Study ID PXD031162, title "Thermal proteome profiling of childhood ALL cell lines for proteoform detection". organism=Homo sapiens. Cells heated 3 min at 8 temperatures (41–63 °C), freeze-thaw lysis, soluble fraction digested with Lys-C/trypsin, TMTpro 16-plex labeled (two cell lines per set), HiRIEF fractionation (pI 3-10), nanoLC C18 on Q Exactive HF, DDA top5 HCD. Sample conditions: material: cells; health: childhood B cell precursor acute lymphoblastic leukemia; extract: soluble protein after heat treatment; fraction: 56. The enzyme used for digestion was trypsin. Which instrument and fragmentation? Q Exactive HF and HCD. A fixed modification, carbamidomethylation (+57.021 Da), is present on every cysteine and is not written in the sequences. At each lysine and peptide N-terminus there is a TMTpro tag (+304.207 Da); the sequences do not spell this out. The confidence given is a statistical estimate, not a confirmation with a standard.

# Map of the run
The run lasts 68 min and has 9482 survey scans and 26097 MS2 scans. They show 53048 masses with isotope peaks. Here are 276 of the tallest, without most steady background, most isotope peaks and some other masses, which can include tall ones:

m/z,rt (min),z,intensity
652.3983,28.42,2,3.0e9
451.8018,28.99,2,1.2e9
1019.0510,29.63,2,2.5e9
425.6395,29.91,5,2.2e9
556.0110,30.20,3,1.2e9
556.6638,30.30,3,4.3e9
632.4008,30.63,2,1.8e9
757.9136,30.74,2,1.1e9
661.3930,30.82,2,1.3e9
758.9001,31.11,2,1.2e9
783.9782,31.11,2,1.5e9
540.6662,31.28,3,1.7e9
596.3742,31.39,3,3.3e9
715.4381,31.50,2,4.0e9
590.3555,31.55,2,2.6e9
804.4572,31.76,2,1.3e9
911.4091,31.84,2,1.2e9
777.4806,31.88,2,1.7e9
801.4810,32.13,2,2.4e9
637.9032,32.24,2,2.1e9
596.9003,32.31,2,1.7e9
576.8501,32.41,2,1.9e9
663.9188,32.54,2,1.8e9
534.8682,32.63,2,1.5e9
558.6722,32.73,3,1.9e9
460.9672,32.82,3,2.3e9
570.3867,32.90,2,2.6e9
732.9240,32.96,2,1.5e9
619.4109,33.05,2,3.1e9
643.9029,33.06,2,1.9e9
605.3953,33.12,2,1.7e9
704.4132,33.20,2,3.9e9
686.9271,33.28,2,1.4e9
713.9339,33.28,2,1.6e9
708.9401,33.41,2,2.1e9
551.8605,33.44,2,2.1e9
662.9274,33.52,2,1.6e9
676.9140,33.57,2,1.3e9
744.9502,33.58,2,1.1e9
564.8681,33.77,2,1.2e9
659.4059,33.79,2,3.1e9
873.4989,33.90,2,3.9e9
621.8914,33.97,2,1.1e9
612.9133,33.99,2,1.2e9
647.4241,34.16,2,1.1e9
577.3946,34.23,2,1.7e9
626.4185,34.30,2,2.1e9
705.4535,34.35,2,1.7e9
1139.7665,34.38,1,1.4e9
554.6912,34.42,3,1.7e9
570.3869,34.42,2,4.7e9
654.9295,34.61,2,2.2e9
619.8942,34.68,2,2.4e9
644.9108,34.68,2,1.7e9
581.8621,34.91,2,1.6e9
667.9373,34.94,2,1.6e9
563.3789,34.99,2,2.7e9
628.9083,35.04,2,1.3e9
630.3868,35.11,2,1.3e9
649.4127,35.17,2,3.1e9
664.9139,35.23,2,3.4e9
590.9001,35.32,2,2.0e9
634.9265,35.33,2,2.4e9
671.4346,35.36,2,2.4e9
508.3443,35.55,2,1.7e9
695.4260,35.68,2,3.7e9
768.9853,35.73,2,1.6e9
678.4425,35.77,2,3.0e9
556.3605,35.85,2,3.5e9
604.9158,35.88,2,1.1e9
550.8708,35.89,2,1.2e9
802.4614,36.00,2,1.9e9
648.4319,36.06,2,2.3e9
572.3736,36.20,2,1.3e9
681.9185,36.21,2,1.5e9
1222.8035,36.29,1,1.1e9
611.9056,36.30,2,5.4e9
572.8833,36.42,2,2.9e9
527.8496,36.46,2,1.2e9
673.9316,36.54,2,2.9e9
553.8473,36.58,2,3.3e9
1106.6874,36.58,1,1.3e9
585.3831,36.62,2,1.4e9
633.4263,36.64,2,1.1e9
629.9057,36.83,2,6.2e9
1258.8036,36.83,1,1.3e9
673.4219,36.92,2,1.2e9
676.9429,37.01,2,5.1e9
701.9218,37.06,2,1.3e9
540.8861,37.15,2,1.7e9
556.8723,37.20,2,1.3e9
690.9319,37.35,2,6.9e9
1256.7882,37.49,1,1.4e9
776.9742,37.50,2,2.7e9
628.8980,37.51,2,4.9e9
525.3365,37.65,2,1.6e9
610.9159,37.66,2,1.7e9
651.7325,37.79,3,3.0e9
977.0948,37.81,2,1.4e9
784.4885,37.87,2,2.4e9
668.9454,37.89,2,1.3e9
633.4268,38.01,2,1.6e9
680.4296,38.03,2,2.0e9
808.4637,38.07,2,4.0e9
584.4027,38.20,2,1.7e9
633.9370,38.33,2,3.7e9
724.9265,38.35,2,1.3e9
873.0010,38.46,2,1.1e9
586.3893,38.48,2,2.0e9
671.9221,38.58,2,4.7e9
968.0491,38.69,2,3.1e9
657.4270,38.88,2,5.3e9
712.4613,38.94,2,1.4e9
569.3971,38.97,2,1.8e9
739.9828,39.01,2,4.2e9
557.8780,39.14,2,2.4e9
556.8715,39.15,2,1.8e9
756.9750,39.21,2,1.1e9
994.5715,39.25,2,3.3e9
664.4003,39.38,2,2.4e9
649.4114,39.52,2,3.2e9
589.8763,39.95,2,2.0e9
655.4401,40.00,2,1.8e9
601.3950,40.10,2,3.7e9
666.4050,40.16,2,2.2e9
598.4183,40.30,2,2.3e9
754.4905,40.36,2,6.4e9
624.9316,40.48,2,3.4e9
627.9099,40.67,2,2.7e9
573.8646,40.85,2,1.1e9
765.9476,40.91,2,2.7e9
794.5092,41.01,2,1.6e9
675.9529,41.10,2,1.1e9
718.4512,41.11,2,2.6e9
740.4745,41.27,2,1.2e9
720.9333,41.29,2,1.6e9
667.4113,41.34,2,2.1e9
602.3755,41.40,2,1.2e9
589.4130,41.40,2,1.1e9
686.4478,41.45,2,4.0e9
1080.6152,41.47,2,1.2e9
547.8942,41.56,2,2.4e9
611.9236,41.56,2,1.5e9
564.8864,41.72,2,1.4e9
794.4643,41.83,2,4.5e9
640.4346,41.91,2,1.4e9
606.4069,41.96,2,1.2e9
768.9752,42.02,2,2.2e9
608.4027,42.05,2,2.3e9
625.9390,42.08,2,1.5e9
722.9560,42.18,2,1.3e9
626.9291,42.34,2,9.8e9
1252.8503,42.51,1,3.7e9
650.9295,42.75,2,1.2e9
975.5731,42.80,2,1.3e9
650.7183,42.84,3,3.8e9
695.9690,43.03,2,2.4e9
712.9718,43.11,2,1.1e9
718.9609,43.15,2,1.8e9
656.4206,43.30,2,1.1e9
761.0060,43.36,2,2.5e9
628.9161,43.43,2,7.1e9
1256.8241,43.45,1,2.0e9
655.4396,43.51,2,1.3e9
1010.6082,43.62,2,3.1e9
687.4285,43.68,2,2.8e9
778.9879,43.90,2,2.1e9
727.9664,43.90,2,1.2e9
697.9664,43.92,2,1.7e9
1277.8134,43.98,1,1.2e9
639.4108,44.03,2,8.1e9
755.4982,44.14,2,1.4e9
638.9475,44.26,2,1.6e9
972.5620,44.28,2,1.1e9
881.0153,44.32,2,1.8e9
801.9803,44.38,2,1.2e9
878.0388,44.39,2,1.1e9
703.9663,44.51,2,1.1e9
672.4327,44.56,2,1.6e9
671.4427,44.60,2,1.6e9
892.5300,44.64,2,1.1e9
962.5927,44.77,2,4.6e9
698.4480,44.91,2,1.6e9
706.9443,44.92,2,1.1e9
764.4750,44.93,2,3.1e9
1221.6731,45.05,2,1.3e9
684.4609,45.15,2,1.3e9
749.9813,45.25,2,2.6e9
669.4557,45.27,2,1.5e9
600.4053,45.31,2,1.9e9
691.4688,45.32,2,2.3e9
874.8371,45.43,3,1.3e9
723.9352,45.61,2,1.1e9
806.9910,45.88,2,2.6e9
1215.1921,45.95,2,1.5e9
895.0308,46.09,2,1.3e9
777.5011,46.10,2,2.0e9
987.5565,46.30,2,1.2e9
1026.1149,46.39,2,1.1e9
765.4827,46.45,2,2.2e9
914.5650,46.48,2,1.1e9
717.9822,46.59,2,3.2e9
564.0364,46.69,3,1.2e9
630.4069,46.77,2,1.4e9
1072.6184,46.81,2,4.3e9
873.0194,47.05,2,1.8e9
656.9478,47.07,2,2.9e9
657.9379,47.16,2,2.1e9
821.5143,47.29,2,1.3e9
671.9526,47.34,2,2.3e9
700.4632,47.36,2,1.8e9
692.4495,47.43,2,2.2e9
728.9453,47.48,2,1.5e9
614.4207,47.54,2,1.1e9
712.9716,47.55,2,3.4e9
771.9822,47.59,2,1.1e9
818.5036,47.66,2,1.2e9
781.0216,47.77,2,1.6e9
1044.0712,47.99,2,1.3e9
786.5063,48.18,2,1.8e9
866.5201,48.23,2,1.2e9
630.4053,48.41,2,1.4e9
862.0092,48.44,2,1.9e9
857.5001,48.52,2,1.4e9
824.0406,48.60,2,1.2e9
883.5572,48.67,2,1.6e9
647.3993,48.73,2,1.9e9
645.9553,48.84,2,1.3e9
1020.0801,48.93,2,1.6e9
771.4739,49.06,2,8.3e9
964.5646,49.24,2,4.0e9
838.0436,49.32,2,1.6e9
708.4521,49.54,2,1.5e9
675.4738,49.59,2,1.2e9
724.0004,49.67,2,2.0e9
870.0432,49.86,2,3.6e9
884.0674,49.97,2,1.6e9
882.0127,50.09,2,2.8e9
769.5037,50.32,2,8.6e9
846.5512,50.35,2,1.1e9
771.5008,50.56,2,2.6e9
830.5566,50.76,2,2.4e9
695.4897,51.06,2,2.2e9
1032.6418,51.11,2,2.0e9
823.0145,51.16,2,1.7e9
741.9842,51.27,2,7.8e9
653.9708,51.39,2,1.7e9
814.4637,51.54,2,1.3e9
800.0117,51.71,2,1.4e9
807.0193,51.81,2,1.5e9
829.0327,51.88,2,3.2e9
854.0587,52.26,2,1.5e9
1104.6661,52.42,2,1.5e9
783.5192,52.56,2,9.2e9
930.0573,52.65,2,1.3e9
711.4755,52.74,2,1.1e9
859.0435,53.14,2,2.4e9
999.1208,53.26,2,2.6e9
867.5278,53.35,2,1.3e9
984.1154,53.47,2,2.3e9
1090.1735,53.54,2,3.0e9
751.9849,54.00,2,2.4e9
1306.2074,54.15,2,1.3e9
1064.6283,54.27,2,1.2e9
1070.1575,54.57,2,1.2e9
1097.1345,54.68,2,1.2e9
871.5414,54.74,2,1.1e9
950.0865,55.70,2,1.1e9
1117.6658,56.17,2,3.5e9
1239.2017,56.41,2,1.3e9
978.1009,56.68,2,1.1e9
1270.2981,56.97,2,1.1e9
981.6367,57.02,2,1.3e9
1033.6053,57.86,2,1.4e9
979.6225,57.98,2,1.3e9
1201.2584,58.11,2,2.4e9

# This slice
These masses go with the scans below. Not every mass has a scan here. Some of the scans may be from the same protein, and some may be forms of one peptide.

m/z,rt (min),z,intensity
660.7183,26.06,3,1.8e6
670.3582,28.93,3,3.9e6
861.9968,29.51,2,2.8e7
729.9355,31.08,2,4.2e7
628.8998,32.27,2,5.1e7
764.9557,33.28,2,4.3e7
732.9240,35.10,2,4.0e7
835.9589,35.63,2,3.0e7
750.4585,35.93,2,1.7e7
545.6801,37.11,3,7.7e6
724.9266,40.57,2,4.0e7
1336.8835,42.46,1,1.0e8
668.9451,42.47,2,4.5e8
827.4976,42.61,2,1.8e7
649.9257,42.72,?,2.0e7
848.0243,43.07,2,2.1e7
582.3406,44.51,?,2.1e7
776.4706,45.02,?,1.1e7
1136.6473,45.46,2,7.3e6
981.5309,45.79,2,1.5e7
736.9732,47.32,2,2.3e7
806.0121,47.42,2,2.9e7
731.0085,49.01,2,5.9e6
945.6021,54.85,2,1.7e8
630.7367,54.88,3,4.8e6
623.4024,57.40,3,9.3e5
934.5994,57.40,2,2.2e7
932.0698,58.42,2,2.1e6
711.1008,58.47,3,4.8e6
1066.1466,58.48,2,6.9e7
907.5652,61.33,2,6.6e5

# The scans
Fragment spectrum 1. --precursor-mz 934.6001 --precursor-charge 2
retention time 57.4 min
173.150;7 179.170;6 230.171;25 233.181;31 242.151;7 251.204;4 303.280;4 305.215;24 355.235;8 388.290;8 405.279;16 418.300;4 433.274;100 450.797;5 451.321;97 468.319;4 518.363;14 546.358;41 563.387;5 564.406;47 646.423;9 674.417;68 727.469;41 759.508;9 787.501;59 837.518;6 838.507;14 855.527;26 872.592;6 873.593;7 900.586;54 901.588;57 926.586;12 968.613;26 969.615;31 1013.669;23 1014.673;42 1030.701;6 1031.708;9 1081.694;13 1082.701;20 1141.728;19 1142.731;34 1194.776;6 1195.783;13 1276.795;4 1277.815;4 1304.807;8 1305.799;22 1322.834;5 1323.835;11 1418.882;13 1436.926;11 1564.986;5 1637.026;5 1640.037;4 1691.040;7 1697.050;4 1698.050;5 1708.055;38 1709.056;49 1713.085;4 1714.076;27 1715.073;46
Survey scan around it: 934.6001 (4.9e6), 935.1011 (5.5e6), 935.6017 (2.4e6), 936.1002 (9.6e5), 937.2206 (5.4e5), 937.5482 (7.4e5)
Assigned peaks:
242.151: int. IQ
305.215: whole tag
355.235: int. IQL
405.279: a1
433.274: b1
451.321: y1
468.319: int. IQLL
518.363: a2
546.358: b2
564.406: y2
646.423: a3
674.417: b3
727.469: y3
759.508: a4
787.501: b4
837.518: y4-H2O
838.507: y4-NH3
855.527: y4
872.592: a5
900.586: b5
901.588: b5 13C
968.613: y5
969.615: y5 13C
1013.669: b6
1081.694: y6
1141.728: b7
1194.776: y7
1322.834: y8
Top candidate: QIQLLLQYLK (prob. 99%)

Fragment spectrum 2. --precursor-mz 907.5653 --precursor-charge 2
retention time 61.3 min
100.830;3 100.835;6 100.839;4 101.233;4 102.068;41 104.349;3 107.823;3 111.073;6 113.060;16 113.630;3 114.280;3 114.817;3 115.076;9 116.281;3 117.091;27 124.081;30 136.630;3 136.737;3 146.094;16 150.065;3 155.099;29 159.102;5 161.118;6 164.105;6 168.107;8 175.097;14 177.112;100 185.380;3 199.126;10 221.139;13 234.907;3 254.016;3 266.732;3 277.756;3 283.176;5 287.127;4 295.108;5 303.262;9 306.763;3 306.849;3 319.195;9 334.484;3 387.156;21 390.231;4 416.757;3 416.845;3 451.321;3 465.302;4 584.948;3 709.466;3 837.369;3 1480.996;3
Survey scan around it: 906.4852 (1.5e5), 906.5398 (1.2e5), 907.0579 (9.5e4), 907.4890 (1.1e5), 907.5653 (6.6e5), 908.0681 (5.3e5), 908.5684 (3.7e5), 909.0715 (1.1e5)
Assigned peaks: none
Top candidate: no reliable match

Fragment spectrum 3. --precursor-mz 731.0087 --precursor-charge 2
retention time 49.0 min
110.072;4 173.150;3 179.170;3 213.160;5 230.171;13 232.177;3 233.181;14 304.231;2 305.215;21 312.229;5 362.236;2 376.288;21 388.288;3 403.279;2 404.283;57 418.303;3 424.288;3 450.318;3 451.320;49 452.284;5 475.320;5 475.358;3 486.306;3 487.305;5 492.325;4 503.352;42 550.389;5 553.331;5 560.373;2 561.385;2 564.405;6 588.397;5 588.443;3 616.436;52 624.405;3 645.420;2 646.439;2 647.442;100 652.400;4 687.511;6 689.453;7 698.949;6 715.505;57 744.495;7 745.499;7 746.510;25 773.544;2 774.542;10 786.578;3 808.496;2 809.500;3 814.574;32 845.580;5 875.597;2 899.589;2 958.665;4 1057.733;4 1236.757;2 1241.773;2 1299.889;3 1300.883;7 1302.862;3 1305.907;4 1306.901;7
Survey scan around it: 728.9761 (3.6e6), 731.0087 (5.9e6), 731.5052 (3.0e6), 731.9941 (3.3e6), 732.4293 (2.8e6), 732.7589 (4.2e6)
Assigned peaks:
213.160: int. VL
305.215: whole tag
312.229: int. VLV
376.288: a1
404.283: b1
451.320: y1
475.358: a2
503.352: b2
550.389: y2
588.443: a3
616.436: b3
647.442: y3
687.511: a4
715.505: b4
746.510: y4
786.578: a5
814.574: b5
845.580: y5
958.665: y6
1057.733: y7
Top candidate: VVLVVPVK (prob. 99%)

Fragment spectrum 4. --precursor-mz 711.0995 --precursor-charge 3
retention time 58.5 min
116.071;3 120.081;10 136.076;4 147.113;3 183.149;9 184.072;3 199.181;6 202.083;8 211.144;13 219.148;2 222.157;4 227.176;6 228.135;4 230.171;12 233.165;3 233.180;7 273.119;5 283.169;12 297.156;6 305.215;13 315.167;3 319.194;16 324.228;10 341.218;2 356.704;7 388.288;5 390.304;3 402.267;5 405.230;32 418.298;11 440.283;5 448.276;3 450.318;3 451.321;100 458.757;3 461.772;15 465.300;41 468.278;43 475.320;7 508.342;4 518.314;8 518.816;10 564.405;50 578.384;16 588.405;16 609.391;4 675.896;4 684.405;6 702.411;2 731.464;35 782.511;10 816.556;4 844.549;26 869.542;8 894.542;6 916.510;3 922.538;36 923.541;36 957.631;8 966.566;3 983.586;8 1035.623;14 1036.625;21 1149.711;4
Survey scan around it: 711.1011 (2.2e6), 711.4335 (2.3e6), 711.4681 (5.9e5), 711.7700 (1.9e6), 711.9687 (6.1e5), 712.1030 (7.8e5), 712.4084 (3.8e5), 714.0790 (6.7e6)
Assigned peaks:
120.081: Imm-F
136.076: Imm-Y
273.119: int. NSA
297.156: int. INS-H2O
305.215: whole tag
315.167: int. INS
324.228: int. PIL
341.218: int. LIN
440.283: a1
451.321: y1
468.278: b1
564.405: y2
684.405: a3
782.511: y4
869.542: y5
894.542: a5
922.538: b5
923.541: b5 13C
966.566: y6-NH3
983.586: y6
1035.623: b6
Top candidate: YPFPILINSAFLK (prob. 99%)

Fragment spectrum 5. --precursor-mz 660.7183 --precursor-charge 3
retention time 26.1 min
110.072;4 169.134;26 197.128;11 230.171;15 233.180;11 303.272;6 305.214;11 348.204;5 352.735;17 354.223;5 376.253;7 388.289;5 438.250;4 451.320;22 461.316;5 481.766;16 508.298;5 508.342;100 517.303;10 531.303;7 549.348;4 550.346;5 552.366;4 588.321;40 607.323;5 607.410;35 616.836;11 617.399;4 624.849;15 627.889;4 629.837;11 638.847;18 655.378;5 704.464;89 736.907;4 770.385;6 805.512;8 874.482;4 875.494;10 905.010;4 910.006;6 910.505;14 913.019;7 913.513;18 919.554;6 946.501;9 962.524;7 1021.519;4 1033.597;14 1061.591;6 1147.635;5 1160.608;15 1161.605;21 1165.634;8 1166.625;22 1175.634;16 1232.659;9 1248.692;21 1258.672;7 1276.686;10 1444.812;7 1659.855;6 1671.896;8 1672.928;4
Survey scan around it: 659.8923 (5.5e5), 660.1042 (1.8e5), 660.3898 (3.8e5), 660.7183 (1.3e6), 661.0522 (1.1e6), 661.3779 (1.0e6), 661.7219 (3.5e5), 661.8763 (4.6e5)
Assigned peaks:
169.134: int. PV-CO
197.128: int. PV
305.214: whole tag
352.735: y4 2+
438.250: b5 2+
451.320: y1
461.316: b1
481.766: b6 2+
508.342: y2
531.303: b7 2+
588.321: b8 2+
607.410: y3
629.837: b9-H2O 2+
638.847: b9 2+
704.464: y4
736.907: b11 2+
805.512: y5
875.494: b5
919.554: y6
962.524: b6
1033.597: a7
1061.591: b7
1147.635: a8
1175.634: b8
1248.692: a9
1258.672: b9-H2O
1276.686: b9
Top candidate: RSPTESVNTPVGK (prob. 99%)

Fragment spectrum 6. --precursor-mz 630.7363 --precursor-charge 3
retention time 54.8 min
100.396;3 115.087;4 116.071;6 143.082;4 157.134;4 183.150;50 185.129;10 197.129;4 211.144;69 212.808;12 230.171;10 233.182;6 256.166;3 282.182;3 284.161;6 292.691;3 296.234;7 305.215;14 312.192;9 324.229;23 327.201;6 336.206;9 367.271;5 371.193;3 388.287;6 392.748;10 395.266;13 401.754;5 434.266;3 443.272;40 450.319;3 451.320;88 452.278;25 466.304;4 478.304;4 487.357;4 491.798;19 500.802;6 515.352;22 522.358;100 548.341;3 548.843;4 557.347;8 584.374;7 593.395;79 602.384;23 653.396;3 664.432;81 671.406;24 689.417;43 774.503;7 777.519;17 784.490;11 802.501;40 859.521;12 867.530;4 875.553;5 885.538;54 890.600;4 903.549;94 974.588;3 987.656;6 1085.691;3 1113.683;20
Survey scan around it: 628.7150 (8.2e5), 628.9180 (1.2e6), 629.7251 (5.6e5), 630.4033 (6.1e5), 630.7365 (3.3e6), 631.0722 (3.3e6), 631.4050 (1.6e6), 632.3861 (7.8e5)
Assigned peaks:
115.087: int. AA-CO
143.082: int. AA
157.134: int. IA-CO
183.150: int. PL-CO
185.129: int. IA
211.144: int. PL
256.166: int. IAA
305.215: whole tag
312.192: int. LTP
324.229: int. PLI
327.201: int. IAAA
395.266: int. PLIA
451.320: y1
466.304: int. PLIAA
487.357: a2
515.352: b2
522.358: y2
584.374: b3-H2O
593.395: y3
602.384: b3
664.432: y4
671.406: b4-H2O
689.417: b4
774.503: a5
777.519: y5
784.490: b5-H2O
802.501: b5
875.553: a6
885.538: b6-H2O
890.600: y6
903.549: b6
987.656: y7
1085.691: a8
1113.683: b8
Top candidate: PLSSLTPLIAAAK (prob. 99%)

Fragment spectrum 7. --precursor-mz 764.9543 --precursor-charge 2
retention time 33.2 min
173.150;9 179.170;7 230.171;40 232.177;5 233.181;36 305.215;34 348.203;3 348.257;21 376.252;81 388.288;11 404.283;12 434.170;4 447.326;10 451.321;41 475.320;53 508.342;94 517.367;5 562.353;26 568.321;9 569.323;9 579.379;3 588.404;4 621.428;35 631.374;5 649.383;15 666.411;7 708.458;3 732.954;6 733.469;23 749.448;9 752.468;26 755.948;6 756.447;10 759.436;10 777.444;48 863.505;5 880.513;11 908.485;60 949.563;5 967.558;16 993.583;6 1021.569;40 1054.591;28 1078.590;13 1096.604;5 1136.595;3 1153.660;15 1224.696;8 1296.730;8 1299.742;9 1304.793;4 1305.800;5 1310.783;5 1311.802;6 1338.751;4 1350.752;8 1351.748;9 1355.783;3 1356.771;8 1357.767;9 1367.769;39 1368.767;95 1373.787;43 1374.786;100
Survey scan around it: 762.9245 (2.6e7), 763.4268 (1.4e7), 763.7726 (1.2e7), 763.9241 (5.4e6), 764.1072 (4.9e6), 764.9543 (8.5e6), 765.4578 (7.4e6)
Assigned peaks:
305.215: whole tag
348.257: a1
376.252: b1
434.170: int. SSQM
447.326: a2
451.321: y1
475.320: b2
508.342: y2
562.353: b3
621.428: y3
631.374: b4-H2O
649.383: b4
749.448: a5
752.468: y4
755.948: p-H2O 2+
756.447: p-NH3 2+
759.436: b5-H2O
777.444: b5
863.505: y5-NH3
908.485: b6
967.558: y6
1021.569: b7
1054.591: y7
1078.590: b8
1153.660: y8
Top candidate: AVSSQMIGK (prob. 99%)

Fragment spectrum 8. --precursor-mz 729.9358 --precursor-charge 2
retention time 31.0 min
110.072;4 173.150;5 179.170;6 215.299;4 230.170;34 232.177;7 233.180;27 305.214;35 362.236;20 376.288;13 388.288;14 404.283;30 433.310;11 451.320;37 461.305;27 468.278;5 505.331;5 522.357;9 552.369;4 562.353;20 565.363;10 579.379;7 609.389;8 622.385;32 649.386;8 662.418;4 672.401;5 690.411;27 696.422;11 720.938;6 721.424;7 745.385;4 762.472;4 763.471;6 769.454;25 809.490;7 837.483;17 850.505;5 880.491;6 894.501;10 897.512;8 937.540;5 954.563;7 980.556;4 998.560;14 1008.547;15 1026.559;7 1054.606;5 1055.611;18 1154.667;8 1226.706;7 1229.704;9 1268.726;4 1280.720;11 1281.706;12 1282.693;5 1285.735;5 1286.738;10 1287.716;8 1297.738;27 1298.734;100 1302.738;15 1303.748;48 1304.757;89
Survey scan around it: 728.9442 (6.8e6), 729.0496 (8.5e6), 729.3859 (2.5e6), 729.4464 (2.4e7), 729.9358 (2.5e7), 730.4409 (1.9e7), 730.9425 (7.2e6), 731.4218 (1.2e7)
Assigned peaks:
305.214: whole tag
362.236: b1
433.310: a2
451.320: y1
461.305: b2
562.353: b3
565.363: y2
622.385: y3
662.418: a4
672.401: b4-H2O
690.411: b4
721.424: p-NH3 2+
769.454: y4
809.490: a5
837.483: b5
880.491: y5-NH3
894.501: b6
897.512: y5
980.556: y6-H2O
998.560: y6
1008.547: b7
Top candidate: GVTQFGNK (prob. 99%)

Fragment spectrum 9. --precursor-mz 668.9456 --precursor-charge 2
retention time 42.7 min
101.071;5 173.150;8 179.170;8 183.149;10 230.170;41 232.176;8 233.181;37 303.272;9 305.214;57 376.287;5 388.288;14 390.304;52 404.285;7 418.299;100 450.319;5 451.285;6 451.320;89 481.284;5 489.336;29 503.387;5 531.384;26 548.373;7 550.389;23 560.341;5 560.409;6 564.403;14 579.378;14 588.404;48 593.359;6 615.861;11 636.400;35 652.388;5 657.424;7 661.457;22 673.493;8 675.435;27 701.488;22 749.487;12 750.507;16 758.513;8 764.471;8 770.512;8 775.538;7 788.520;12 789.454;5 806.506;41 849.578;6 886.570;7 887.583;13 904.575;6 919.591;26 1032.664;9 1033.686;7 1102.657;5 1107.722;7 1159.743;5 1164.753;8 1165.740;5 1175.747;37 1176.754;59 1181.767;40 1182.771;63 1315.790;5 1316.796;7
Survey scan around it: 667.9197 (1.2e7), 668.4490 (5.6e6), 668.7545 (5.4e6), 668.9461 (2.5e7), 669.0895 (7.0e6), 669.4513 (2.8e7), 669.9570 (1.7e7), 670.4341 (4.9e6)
Assigned peaks:
101.071: Imm-Q
305.214: whole tag
390.304: a1
418.299: b1
451.320: y1
503.387: a2
531.384: b2
560.409: a3
579.378: y2
588.404: b3
636.400: y3
673.493: a4
701.488: b4
749.487: y4
758.513: b5
806.506: y5
886.570: b6
919.591: y6
Top candidate: LLGLGQK (prob. 98%)

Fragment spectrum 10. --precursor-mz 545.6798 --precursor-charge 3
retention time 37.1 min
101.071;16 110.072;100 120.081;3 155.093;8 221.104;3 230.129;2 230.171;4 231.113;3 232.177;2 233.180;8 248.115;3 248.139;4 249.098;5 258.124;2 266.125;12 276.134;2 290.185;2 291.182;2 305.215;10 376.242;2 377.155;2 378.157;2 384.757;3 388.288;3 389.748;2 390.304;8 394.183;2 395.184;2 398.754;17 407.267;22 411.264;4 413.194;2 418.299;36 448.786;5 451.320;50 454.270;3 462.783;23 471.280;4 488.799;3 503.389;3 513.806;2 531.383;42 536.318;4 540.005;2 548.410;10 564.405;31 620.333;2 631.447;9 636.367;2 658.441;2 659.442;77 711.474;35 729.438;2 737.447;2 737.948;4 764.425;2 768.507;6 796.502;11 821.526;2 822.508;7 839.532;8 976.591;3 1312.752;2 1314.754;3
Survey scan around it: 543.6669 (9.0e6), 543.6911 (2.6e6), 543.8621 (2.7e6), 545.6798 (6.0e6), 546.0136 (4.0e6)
Assigned peaks:
101.071: Imm-Q
110.072: Imm-H
120.081: Imm-F
248.139: int. QF-CO
266.125: int. QH
276.134: int. QF
305.215: whole tag
389.748: b4-H2O 2+
390.304: a1
394.183: int. QHQ
398.754: b4 2+
413.194: int. HQF
418.299: b1
451.320: y1
454.270: b5-NH3 2+
462.783: b5 2+
488.799: y5 2+
503.389: a2
531.383: b2
536.318: b6 2+
540.005: p-NH3 3+
564.405: y2
631.447: a3
659.442: b3
711.474: y3
768.507: a4
796.502: b4
821.526: y4-H2O
822.508: y4-NH3
839.532: y4
976.591: y5
Top candidate: LLQHQFLK (prob. 99%)

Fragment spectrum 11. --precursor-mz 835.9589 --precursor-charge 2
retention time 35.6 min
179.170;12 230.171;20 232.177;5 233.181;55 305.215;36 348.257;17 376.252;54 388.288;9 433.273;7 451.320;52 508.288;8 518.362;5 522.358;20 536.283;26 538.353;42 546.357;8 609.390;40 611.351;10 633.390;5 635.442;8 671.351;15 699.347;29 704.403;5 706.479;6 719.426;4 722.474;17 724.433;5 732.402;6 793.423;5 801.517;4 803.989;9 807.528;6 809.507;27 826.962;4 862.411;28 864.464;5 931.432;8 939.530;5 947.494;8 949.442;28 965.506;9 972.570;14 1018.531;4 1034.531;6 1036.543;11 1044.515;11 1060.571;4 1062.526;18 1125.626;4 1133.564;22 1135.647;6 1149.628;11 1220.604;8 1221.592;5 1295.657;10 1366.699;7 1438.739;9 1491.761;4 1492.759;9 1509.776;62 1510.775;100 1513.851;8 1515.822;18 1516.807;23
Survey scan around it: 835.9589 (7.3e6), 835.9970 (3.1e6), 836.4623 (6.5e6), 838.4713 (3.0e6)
Assigned peaks:
305.215: whole tag
348.257: a1
376.252: b1
451.320: y1
508.288: a2
536.283: b2
538.353: y2
609.390: y3
671.351: a3
699.347: b3
722.474: y4
809.507: y5
862.411: b4
931.432: b5-H2O
949.442: b5
972.570: y6
1034.531: a6
1044.515: b6-H2O
1062.526: b6
1133.564: b7
1220.604: b8
1295.657: y8
Top candidate: ACYYSLASK (prob. 99%)

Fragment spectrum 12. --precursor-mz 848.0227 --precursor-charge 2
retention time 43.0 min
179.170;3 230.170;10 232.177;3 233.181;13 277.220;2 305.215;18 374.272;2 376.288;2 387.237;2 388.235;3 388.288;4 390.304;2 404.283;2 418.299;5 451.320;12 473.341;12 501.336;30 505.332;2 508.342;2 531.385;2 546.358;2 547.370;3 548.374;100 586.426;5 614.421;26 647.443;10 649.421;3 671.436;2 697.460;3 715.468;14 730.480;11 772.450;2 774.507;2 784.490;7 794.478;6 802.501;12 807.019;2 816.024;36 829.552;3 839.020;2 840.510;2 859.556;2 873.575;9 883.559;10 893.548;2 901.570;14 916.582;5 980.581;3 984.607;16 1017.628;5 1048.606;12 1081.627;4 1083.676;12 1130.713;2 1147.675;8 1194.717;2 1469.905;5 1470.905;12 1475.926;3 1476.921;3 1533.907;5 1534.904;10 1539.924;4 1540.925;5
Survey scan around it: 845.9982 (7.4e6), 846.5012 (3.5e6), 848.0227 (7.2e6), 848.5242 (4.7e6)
Assigned peaks:
305.215: whole tag
374.272: a1
451.320: y1
473.341: a2
501.336: b2
548.374: y2
586.426: a3
614.421: b3
647.443: y3
697.460: b4-H2O
715.468: b4
730.480: y4-CH4SO
774.507: a5
784.490: b5-H2O
794.478: y4
802.501: b5
816.024: p-CH4SO 2+
829.552: y5-CH4SO
839.020: p-H2O 2+
873.575: a6
883.559: b6-H2O
893.548: y5
901.570: b6
916.582: y6-CH4SO
980.581: y6
984.607: b7-CH4SO
1017.628: y7-CH4SO
1048.606: b7
1081.627: y7
1083.676: b8-CH4SO
1130.713: y8-CH4SO
1147.675: b8
1194.717: y8
Top candidate: PVLTSVM(ox)VPK (prob. 99%)

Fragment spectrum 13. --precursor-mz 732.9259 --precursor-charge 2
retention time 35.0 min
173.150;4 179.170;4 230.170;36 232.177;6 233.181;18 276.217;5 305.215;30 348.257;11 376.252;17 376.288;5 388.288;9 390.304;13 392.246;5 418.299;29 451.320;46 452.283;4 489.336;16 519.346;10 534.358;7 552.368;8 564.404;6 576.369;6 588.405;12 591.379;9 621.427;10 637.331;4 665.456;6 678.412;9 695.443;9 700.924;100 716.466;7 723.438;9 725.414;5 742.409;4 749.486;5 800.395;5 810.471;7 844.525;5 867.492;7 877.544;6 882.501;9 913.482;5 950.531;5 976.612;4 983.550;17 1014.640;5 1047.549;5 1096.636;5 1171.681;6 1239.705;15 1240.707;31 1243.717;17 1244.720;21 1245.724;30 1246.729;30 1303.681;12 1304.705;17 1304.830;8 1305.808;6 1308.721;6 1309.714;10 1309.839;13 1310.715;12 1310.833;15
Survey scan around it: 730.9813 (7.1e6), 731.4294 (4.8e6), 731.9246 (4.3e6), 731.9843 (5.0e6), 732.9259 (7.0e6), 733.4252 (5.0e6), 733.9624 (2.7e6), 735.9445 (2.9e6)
Assigned peaks:
305.215: whole tag
390.304: a1
418.299: b1
451.320: y1
519.346: b2
534.358: y2-CH4SO
576.369: b3
591.379: y3-CH4SO
678.412: y4-CH4SO
695.443: a4
700.924: p-CH4SO 2+
723.438: b4
742.409: y4
810.471: b5
867.492: b6
882.501: y6-CH4SO
950.531: b7-CH4SO
983.550: y7-CH4SO
1047.549: y7
Top candidate: LTGFSGM(ox)K (prob. 99%)

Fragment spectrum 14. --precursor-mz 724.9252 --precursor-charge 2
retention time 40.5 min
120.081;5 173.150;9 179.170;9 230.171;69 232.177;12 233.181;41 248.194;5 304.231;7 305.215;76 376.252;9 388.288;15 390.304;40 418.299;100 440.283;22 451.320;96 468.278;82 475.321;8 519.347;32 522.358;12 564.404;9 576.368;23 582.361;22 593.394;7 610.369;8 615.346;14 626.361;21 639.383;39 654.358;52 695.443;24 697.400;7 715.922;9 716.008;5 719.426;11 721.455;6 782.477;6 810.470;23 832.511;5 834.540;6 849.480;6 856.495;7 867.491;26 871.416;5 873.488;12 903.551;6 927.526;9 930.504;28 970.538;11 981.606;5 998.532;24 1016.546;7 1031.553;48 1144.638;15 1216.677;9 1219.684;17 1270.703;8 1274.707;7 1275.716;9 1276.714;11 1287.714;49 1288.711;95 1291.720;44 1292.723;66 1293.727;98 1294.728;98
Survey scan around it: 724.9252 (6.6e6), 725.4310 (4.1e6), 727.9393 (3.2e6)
Relative to scan 13, this peptide measures about 16.00 Da lighter. Shared peaks include scan 13's b1, b2, b3, b5, b6 and y1. Shifted by that mass: scan 13's y7 to 1031.553.
Assigned peaks:
120.081: Imm-F
305.215: whole tag
390.304: a1
418.299: b1
451.320: y1
519.347: b2
576.368: b3
582.361: y2
639.383: y3
715.922: p-H2O 2+
782.477: a5
810.470: b5
849.480: b6-H2O
867.491: b6
873.488: y5
930.504: y6
970.538: a7
998.532: b7
1031.553: y7
Top candidate: LTGFSGMK (prob. 98%)

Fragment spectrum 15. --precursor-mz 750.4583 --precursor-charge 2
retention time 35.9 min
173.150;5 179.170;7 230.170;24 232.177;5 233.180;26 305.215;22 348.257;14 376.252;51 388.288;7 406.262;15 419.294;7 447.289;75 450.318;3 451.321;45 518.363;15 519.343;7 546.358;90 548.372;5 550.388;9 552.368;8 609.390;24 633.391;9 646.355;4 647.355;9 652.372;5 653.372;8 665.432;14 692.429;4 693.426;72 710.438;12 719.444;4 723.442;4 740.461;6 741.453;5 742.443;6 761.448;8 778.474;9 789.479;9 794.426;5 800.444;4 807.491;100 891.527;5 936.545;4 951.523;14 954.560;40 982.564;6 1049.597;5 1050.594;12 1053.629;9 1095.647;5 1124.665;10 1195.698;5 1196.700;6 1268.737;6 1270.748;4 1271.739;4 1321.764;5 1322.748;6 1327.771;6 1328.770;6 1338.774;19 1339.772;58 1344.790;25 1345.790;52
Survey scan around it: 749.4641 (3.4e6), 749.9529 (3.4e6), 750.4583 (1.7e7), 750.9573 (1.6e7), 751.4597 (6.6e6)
Assigned peaks:
305.215: whole tag
348.257: a1
376.252: b1
419.294: a2
447.289: b2
451.321: y1
518.363: a3
546.358: b3
552.368: y2
609.390: y3
665.432: a4
692.429: y4-H2O
693.426: b4
710.438: y4
741.453: p-H2O 2+
789.479: y5-H2O
807.491: y5
891.527: b6
936.545: y6-H2O
954.560: y6
1049.597: b8
1053.629: y7
1124.665: y8
Top candidate: AAVFPTGTK (prob. 99%)

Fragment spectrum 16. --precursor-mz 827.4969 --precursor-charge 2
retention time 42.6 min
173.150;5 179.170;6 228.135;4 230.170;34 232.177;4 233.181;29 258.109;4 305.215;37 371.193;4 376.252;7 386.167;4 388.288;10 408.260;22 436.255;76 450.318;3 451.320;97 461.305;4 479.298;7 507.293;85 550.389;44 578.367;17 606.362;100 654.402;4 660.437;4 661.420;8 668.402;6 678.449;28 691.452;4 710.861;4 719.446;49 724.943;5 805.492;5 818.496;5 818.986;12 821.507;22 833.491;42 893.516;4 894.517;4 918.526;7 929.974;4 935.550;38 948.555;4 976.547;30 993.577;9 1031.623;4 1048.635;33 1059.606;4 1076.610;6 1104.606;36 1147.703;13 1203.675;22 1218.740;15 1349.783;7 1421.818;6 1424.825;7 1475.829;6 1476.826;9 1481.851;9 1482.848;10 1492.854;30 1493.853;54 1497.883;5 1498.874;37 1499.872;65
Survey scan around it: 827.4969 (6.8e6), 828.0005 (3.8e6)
Assigned peaks:
228.135: int. LN
258.109: int. NE(me)
305.215: whole tag
371.193: int. LNE(me)
386.167: int. NE(me)Q
408.260: a1
436.255: b1
451.320: y1
479.298: a2
507.293: b2
550.389: y2
578.367: a3
606.362: b3
660.437: y3-H2O
661.420: y3-NH3
678.449: y3
691.452: a4
719.446: b4
805.492: a5
818.496: p-H2O 2+
818.986: p-NH3 2+
821.507: y4
833.491: b5
918.526: y5-NH3
935.550: y5
948.555: a6
976.547: b6
1048.635: y6
1076.610: a7
1104.606: b7
1147.703: y7
1203.675: b8
1218.740: y8
Top candidate: MAVLNE(me)QVK (prob. 90%)

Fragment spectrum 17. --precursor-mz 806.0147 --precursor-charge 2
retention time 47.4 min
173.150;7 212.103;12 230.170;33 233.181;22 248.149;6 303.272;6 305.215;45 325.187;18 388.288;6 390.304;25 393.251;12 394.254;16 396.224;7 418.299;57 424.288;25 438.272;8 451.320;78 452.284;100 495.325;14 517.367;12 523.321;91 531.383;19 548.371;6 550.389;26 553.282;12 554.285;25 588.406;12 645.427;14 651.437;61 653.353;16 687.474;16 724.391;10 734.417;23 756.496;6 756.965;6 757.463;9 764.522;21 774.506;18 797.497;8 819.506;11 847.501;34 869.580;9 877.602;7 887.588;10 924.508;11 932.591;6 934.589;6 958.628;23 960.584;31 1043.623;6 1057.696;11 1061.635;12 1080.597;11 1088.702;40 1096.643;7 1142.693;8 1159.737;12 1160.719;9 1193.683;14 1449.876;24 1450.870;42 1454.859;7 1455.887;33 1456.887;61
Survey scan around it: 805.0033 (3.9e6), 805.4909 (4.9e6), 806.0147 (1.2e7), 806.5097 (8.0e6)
Assigned peaks:
212.103: int. PN
305.215: whole tag
325.187: int. PNL
396.224: int. APNL
424.288: a1
438.272: int. PNLI
451.320: y1
452.284: b1
495.325: a2
523.321: b2
550.389: y2
651.437: y3
734.417: b4
764.522: y4
797.497: p-NH3 2+
819.506: a5
847.501: b5
877.602: y5
932.591: a6
960.584: b6
1043.623: b7-H2O
1061.635: b7
1088.702: y7
1142.693: b8-H2O
1159.737: y8
Top candidate: FAPNLITVK (prob. 99%)

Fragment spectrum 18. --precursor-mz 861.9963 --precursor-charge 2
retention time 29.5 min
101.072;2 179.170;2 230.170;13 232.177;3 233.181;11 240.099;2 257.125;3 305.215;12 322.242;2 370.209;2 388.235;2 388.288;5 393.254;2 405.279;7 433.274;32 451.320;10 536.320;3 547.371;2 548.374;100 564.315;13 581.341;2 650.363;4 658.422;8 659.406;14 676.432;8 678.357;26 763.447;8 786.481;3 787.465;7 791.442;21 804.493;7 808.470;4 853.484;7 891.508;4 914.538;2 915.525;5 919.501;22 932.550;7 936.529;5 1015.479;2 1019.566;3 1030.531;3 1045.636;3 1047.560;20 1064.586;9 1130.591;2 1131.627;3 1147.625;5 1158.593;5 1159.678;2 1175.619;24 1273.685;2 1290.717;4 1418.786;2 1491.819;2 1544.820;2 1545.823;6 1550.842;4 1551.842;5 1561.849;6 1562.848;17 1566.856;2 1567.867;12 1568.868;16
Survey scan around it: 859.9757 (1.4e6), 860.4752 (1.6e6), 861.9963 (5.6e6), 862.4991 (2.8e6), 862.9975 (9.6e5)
Assigned peaks:
101.072: Imm-Q
257.125: int. QQ
305.215: whole tag
370.209: int. LQQ
405.279: a1
433.274: b1
451.320: y1
536.320: a2
548.374: y2
564.315: b2
650.363: a3
658.422: y3-H2O
659.406: y3-NH3
676.432: y3
678.357: b3
763.447: a4
786.481: y4-H2O
787.465: y4-NH3
791.442: b4
804.493: y4
853.484: p-NH3 2+
891.508: a5
915.525: y5-NH3
919.501: b5
932.550: y5
1019.566: a6
1030.531: b6-NH3
1045.636: y6
1047.560: b6
1147.625: a7
1158.593: b7-NH3
1159.678: y7
1175.619: b7
1273.685: y8-NH3
1290.717: y8
Top candidate: QMNLQQQPK (prob. 99%)

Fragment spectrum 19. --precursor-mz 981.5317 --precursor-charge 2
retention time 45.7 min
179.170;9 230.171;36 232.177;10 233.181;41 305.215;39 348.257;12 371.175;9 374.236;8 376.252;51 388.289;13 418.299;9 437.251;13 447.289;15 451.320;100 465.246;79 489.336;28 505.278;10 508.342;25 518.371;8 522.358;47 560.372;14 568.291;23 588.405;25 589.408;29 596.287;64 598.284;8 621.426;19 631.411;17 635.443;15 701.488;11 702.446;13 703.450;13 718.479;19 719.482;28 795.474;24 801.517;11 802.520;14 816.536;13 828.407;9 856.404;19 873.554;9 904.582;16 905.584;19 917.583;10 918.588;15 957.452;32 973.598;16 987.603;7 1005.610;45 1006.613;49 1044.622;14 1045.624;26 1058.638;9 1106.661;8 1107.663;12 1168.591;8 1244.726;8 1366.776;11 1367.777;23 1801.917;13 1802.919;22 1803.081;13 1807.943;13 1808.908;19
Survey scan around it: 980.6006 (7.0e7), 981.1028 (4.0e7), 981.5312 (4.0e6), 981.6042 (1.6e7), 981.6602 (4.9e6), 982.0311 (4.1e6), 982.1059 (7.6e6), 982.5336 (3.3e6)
Assigned peaks:
305.215: whole tag
371.175: int. PIC
437.251: a1
451.320: y1
465.246: b1
522.358: y2
568.291: a2
596.287: b2
635.443: y3
795.474: y4
828.407: a4
856.404: b4
957.452: b5
1005.610: y6
1006.613: y6 13C
1106.661: y7
1366.776: y9
Top candidate: CMPYTPICIAK (prob. 99%)

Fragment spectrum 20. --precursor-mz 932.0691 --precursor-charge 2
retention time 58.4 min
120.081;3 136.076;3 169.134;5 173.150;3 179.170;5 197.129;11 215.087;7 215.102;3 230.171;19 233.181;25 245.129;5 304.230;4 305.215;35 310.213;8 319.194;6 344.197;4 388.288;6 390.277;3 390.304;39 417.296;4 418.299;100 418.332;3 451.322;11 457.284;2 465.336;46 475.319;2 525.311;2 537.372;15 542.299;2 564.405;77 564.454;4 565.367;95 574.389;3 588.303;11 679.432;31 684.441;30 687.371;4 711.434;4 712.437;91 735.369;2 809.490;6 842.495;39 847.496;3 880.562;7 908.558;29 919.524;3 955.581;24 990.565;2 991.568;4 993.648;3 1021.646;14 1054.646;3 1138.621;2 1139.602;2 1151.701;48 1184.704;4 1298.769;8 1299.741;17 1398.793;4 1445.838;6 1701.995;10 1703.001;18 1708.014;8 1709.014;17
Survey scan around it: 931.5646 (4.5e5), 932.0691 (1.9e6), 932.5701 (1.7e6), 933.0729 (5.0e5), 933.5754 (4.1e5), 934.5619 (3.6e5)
Assigned peaks: none
Top candidate: not identified

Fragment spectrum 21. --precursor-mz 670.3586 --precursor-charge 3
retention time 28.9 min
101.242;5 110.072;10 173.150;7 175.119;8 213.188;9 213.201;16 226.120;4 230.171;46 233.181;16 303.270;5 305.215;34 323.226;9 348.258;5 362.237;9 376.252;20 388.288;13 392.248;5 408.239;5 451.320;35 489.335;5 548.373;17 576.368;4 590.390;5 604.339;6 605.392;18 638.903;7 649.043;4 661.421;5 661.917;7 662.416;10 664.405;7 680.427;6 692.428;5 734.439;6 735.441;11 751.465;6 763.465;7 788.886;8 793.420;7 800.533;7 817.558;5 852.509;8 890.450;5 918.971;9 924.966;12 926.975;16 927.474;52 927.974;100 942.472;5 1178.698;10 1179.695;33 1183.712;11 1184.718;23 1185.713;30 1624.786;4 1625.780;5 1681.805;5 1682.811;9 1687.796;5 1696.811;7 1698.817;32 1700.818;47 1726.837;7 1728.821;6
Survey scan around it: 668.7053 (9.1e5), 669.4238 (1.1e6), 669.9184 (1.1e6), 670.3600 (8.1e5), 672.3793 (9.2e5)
Assigned peaks: none
Top candidate: no confident match

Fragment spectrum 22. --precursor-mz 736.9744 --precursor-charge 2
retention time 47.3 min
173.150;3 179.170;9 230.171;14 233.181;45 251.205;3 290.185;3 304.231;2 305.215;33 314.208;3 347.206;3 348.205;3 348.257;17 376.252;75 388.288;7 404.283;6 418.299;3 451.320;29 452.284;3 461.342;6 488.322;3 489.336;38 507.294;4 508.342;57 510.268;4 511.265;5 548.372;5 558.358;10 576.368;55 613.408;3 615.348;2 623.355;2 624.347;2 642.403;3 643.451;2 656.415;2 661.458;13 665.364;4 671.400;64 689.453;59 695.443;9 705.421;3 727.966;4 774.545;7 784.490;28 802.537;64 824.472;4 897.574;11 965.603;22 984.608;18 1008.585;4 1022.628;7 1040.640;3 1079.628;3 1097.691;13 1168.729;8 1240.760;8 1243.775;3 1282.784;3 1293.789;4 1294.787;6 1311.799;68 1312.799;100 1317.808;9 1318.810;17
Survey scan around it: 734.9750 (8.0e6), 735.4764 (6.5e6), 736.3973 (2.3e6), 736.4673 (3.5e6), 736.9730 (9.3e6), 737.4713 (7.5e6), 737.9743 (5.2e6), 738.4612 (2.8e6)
Assigned peaks:
305.215: whole tag
314.208: int. LSL
348.257: a1
376.252: b1
451.320: y1
461.342: a2
489.336: b2
508.342: y2
548.372: a3
558.358: b3-H2O
576.368: b3
661.458: a4
671.400: y3
689.453: b4
727.966: p-H2O 2+
774.545: a5
784.490: y4
802.537: b5
897.574: y5
965.603: b6
984.608: y6
1022.628: b7
1097.691: y7
Top candidate: ALSLIYGK (prob. 99%)

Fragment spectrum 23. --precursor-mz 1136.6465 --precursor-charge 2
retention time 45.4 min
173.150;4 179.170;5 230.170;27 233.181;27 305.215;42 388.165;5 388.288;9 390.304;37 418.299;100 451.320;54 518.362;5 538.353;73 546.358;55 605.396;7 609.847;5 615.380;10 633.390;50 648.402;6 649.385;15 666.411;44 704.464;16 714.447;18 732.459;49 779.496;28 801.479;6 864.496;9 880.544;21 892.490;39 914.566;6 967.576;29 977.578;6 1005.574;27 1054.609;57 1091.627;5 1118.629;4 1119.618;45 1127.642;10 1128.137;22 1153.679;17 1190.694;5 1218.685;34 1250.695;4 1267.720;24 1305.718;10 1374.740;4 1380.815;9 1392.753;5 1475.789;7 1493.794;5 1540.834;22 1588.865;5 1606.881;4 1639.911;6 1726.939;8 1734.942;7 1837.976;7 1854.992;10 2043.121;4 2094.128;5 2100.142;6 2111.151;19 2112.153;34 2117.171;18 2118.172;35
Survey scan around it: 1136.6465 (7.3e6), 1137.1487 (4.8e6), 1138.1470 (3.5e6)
Assigned peaks:
305.215: whole tag
388.165: int. CLN
390.304: a1
418.299: b1
451.320: y1
518.362: a2
538.353: y2
546.358: b2
605.396: a3
615.380: b3-H2O
633.390: b3
648.402: y3-H2O
649.385: y3-NH3
666.411: y3
704.464: a4
714.447: b4-H2O
732.459: b4
779.496: y4
864.496: a5
880.544: y5
892.490: b5
967.576: y6
977.578: a6
1005.574: b6
1054.609: y7
1091.627: a7
1119.618: b7
1127.642: p-H2O 2+
1128.137: p-NH3 2+
1153.679: y8
1190.694: a8
1218.685: b8
1250.695: y9-NH3
1267.720: y9
1305.718: b9
1374.740: b10-H2O
1380.815: y10
1392.753: b10
1475.789: b11-H2O
1493.794: b11
1540.834: y11
1588.865: b12-H2O
1606.881: b12
1639.911: y12
1726.939: y13
1734.942: b13
1837.976: y14-NH3
1854.992: y14
Top candidate: IQSVCLNVSSTLQSK (prob. 99%)

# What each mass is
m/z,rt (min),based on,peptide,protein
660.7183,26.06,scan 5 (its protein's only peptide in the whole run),RSPTESVNTPVGK,MADD (rests on one peptide)
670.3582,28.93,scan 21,unknown,-
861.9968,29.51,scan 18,QMNLQQQPK,PAK1 (or a close relative)
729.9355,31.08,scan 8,GVTQFGNK,NUDT21
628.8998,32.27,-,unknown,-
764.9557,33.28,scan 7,AVSSQMIGK,SUCLA2
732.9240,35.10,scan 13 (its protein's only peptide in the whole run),LTGFSGM(ox)K,SEPHS2 (rests on one peptide)
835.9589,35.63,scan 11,ACYYSLASK,ZAP70
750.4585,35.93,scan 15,AAVFPTGTK,XPNPEP1
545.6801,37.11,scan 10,LLQHQFLK,PAK1
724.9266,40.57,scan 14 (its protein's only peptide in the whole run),LTGFSGMK,SEPHS2 (rests on one peptide)
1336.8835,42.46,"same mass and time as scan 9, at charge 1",LLGLGQK,NASP
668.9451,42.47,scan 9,LLGLGQK,NASP
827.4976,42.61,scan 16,MAVLNE(me)QVK,NASP
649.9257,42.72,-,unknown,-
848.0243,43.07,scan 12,PVLTSVM(ox)VPK,DIDO1
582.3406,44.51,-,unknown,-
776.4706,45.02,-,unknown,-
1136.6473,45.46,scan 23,IQSVCLNVSSTLQSK,INTS7
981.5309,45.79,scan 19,CMPYTPICIAK,XPNPEP1
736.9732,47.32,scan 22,ALSLIYGK,ZAP70
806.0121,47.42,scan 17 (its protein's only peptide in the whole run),FAPNLITVK,CTDP1 (rests on one peptide)
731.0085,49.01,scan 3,VVLVVPVK,XPNPEP1
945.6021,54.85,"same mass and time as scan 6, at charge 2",PLSSLTPLIAAAK,PAK1
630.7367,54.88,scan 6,PLSSLTPLIAAAK,PAK1
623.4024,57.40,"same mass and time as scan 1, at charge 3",QIQLLLQYLK,INTS7
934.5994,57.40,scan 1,QIQLLLQYLK,INTS7
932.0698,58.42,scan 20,unknown,-
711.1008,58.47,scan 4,YPFPILINSAFLK,INTS7
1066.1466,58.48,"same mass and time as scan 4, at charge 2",YPFPILINSAFLK,INTS7
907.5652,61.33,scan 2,unknown,-

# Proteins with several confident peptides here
- Scans 1, 4 and 23: 3 peptides of Integrator complex subunit 7 (INTS7, Q9NVH2). These scans cover residues 55-67, 252-261 and 847-861 of its 962 residues.
- Scans 3, 15 and 19: 3 peptides of Xaa-Pro aminopeptidase 1 (XPNPEP1, Q9NQW7). These scans cover residues 309-319, 456-464 and 539-546 of its 623 residues.
- Scans 6, 10 and 18: 3 peptides of Serine/threonine-protein kinase PAK 1 (PAK1, Q13153). These scans cover residues 300-308, 515-522 and 526-538 of its 545 residues. 1 of the peptides could also come from a close relative.
- Scans 9 and 16: 2 peptides of Nuclear autoantigenic sperm protein (NASP, P49321). These scans cover residues 46-52 and 618-626 of its 788 residues.
- Scans 11 and 22: 2 peptides of Tyrosine-protein kinase ZAP-70 (ZAP70, P43403). These scans cover residues 199-206 and 595-603 of its 619 residues.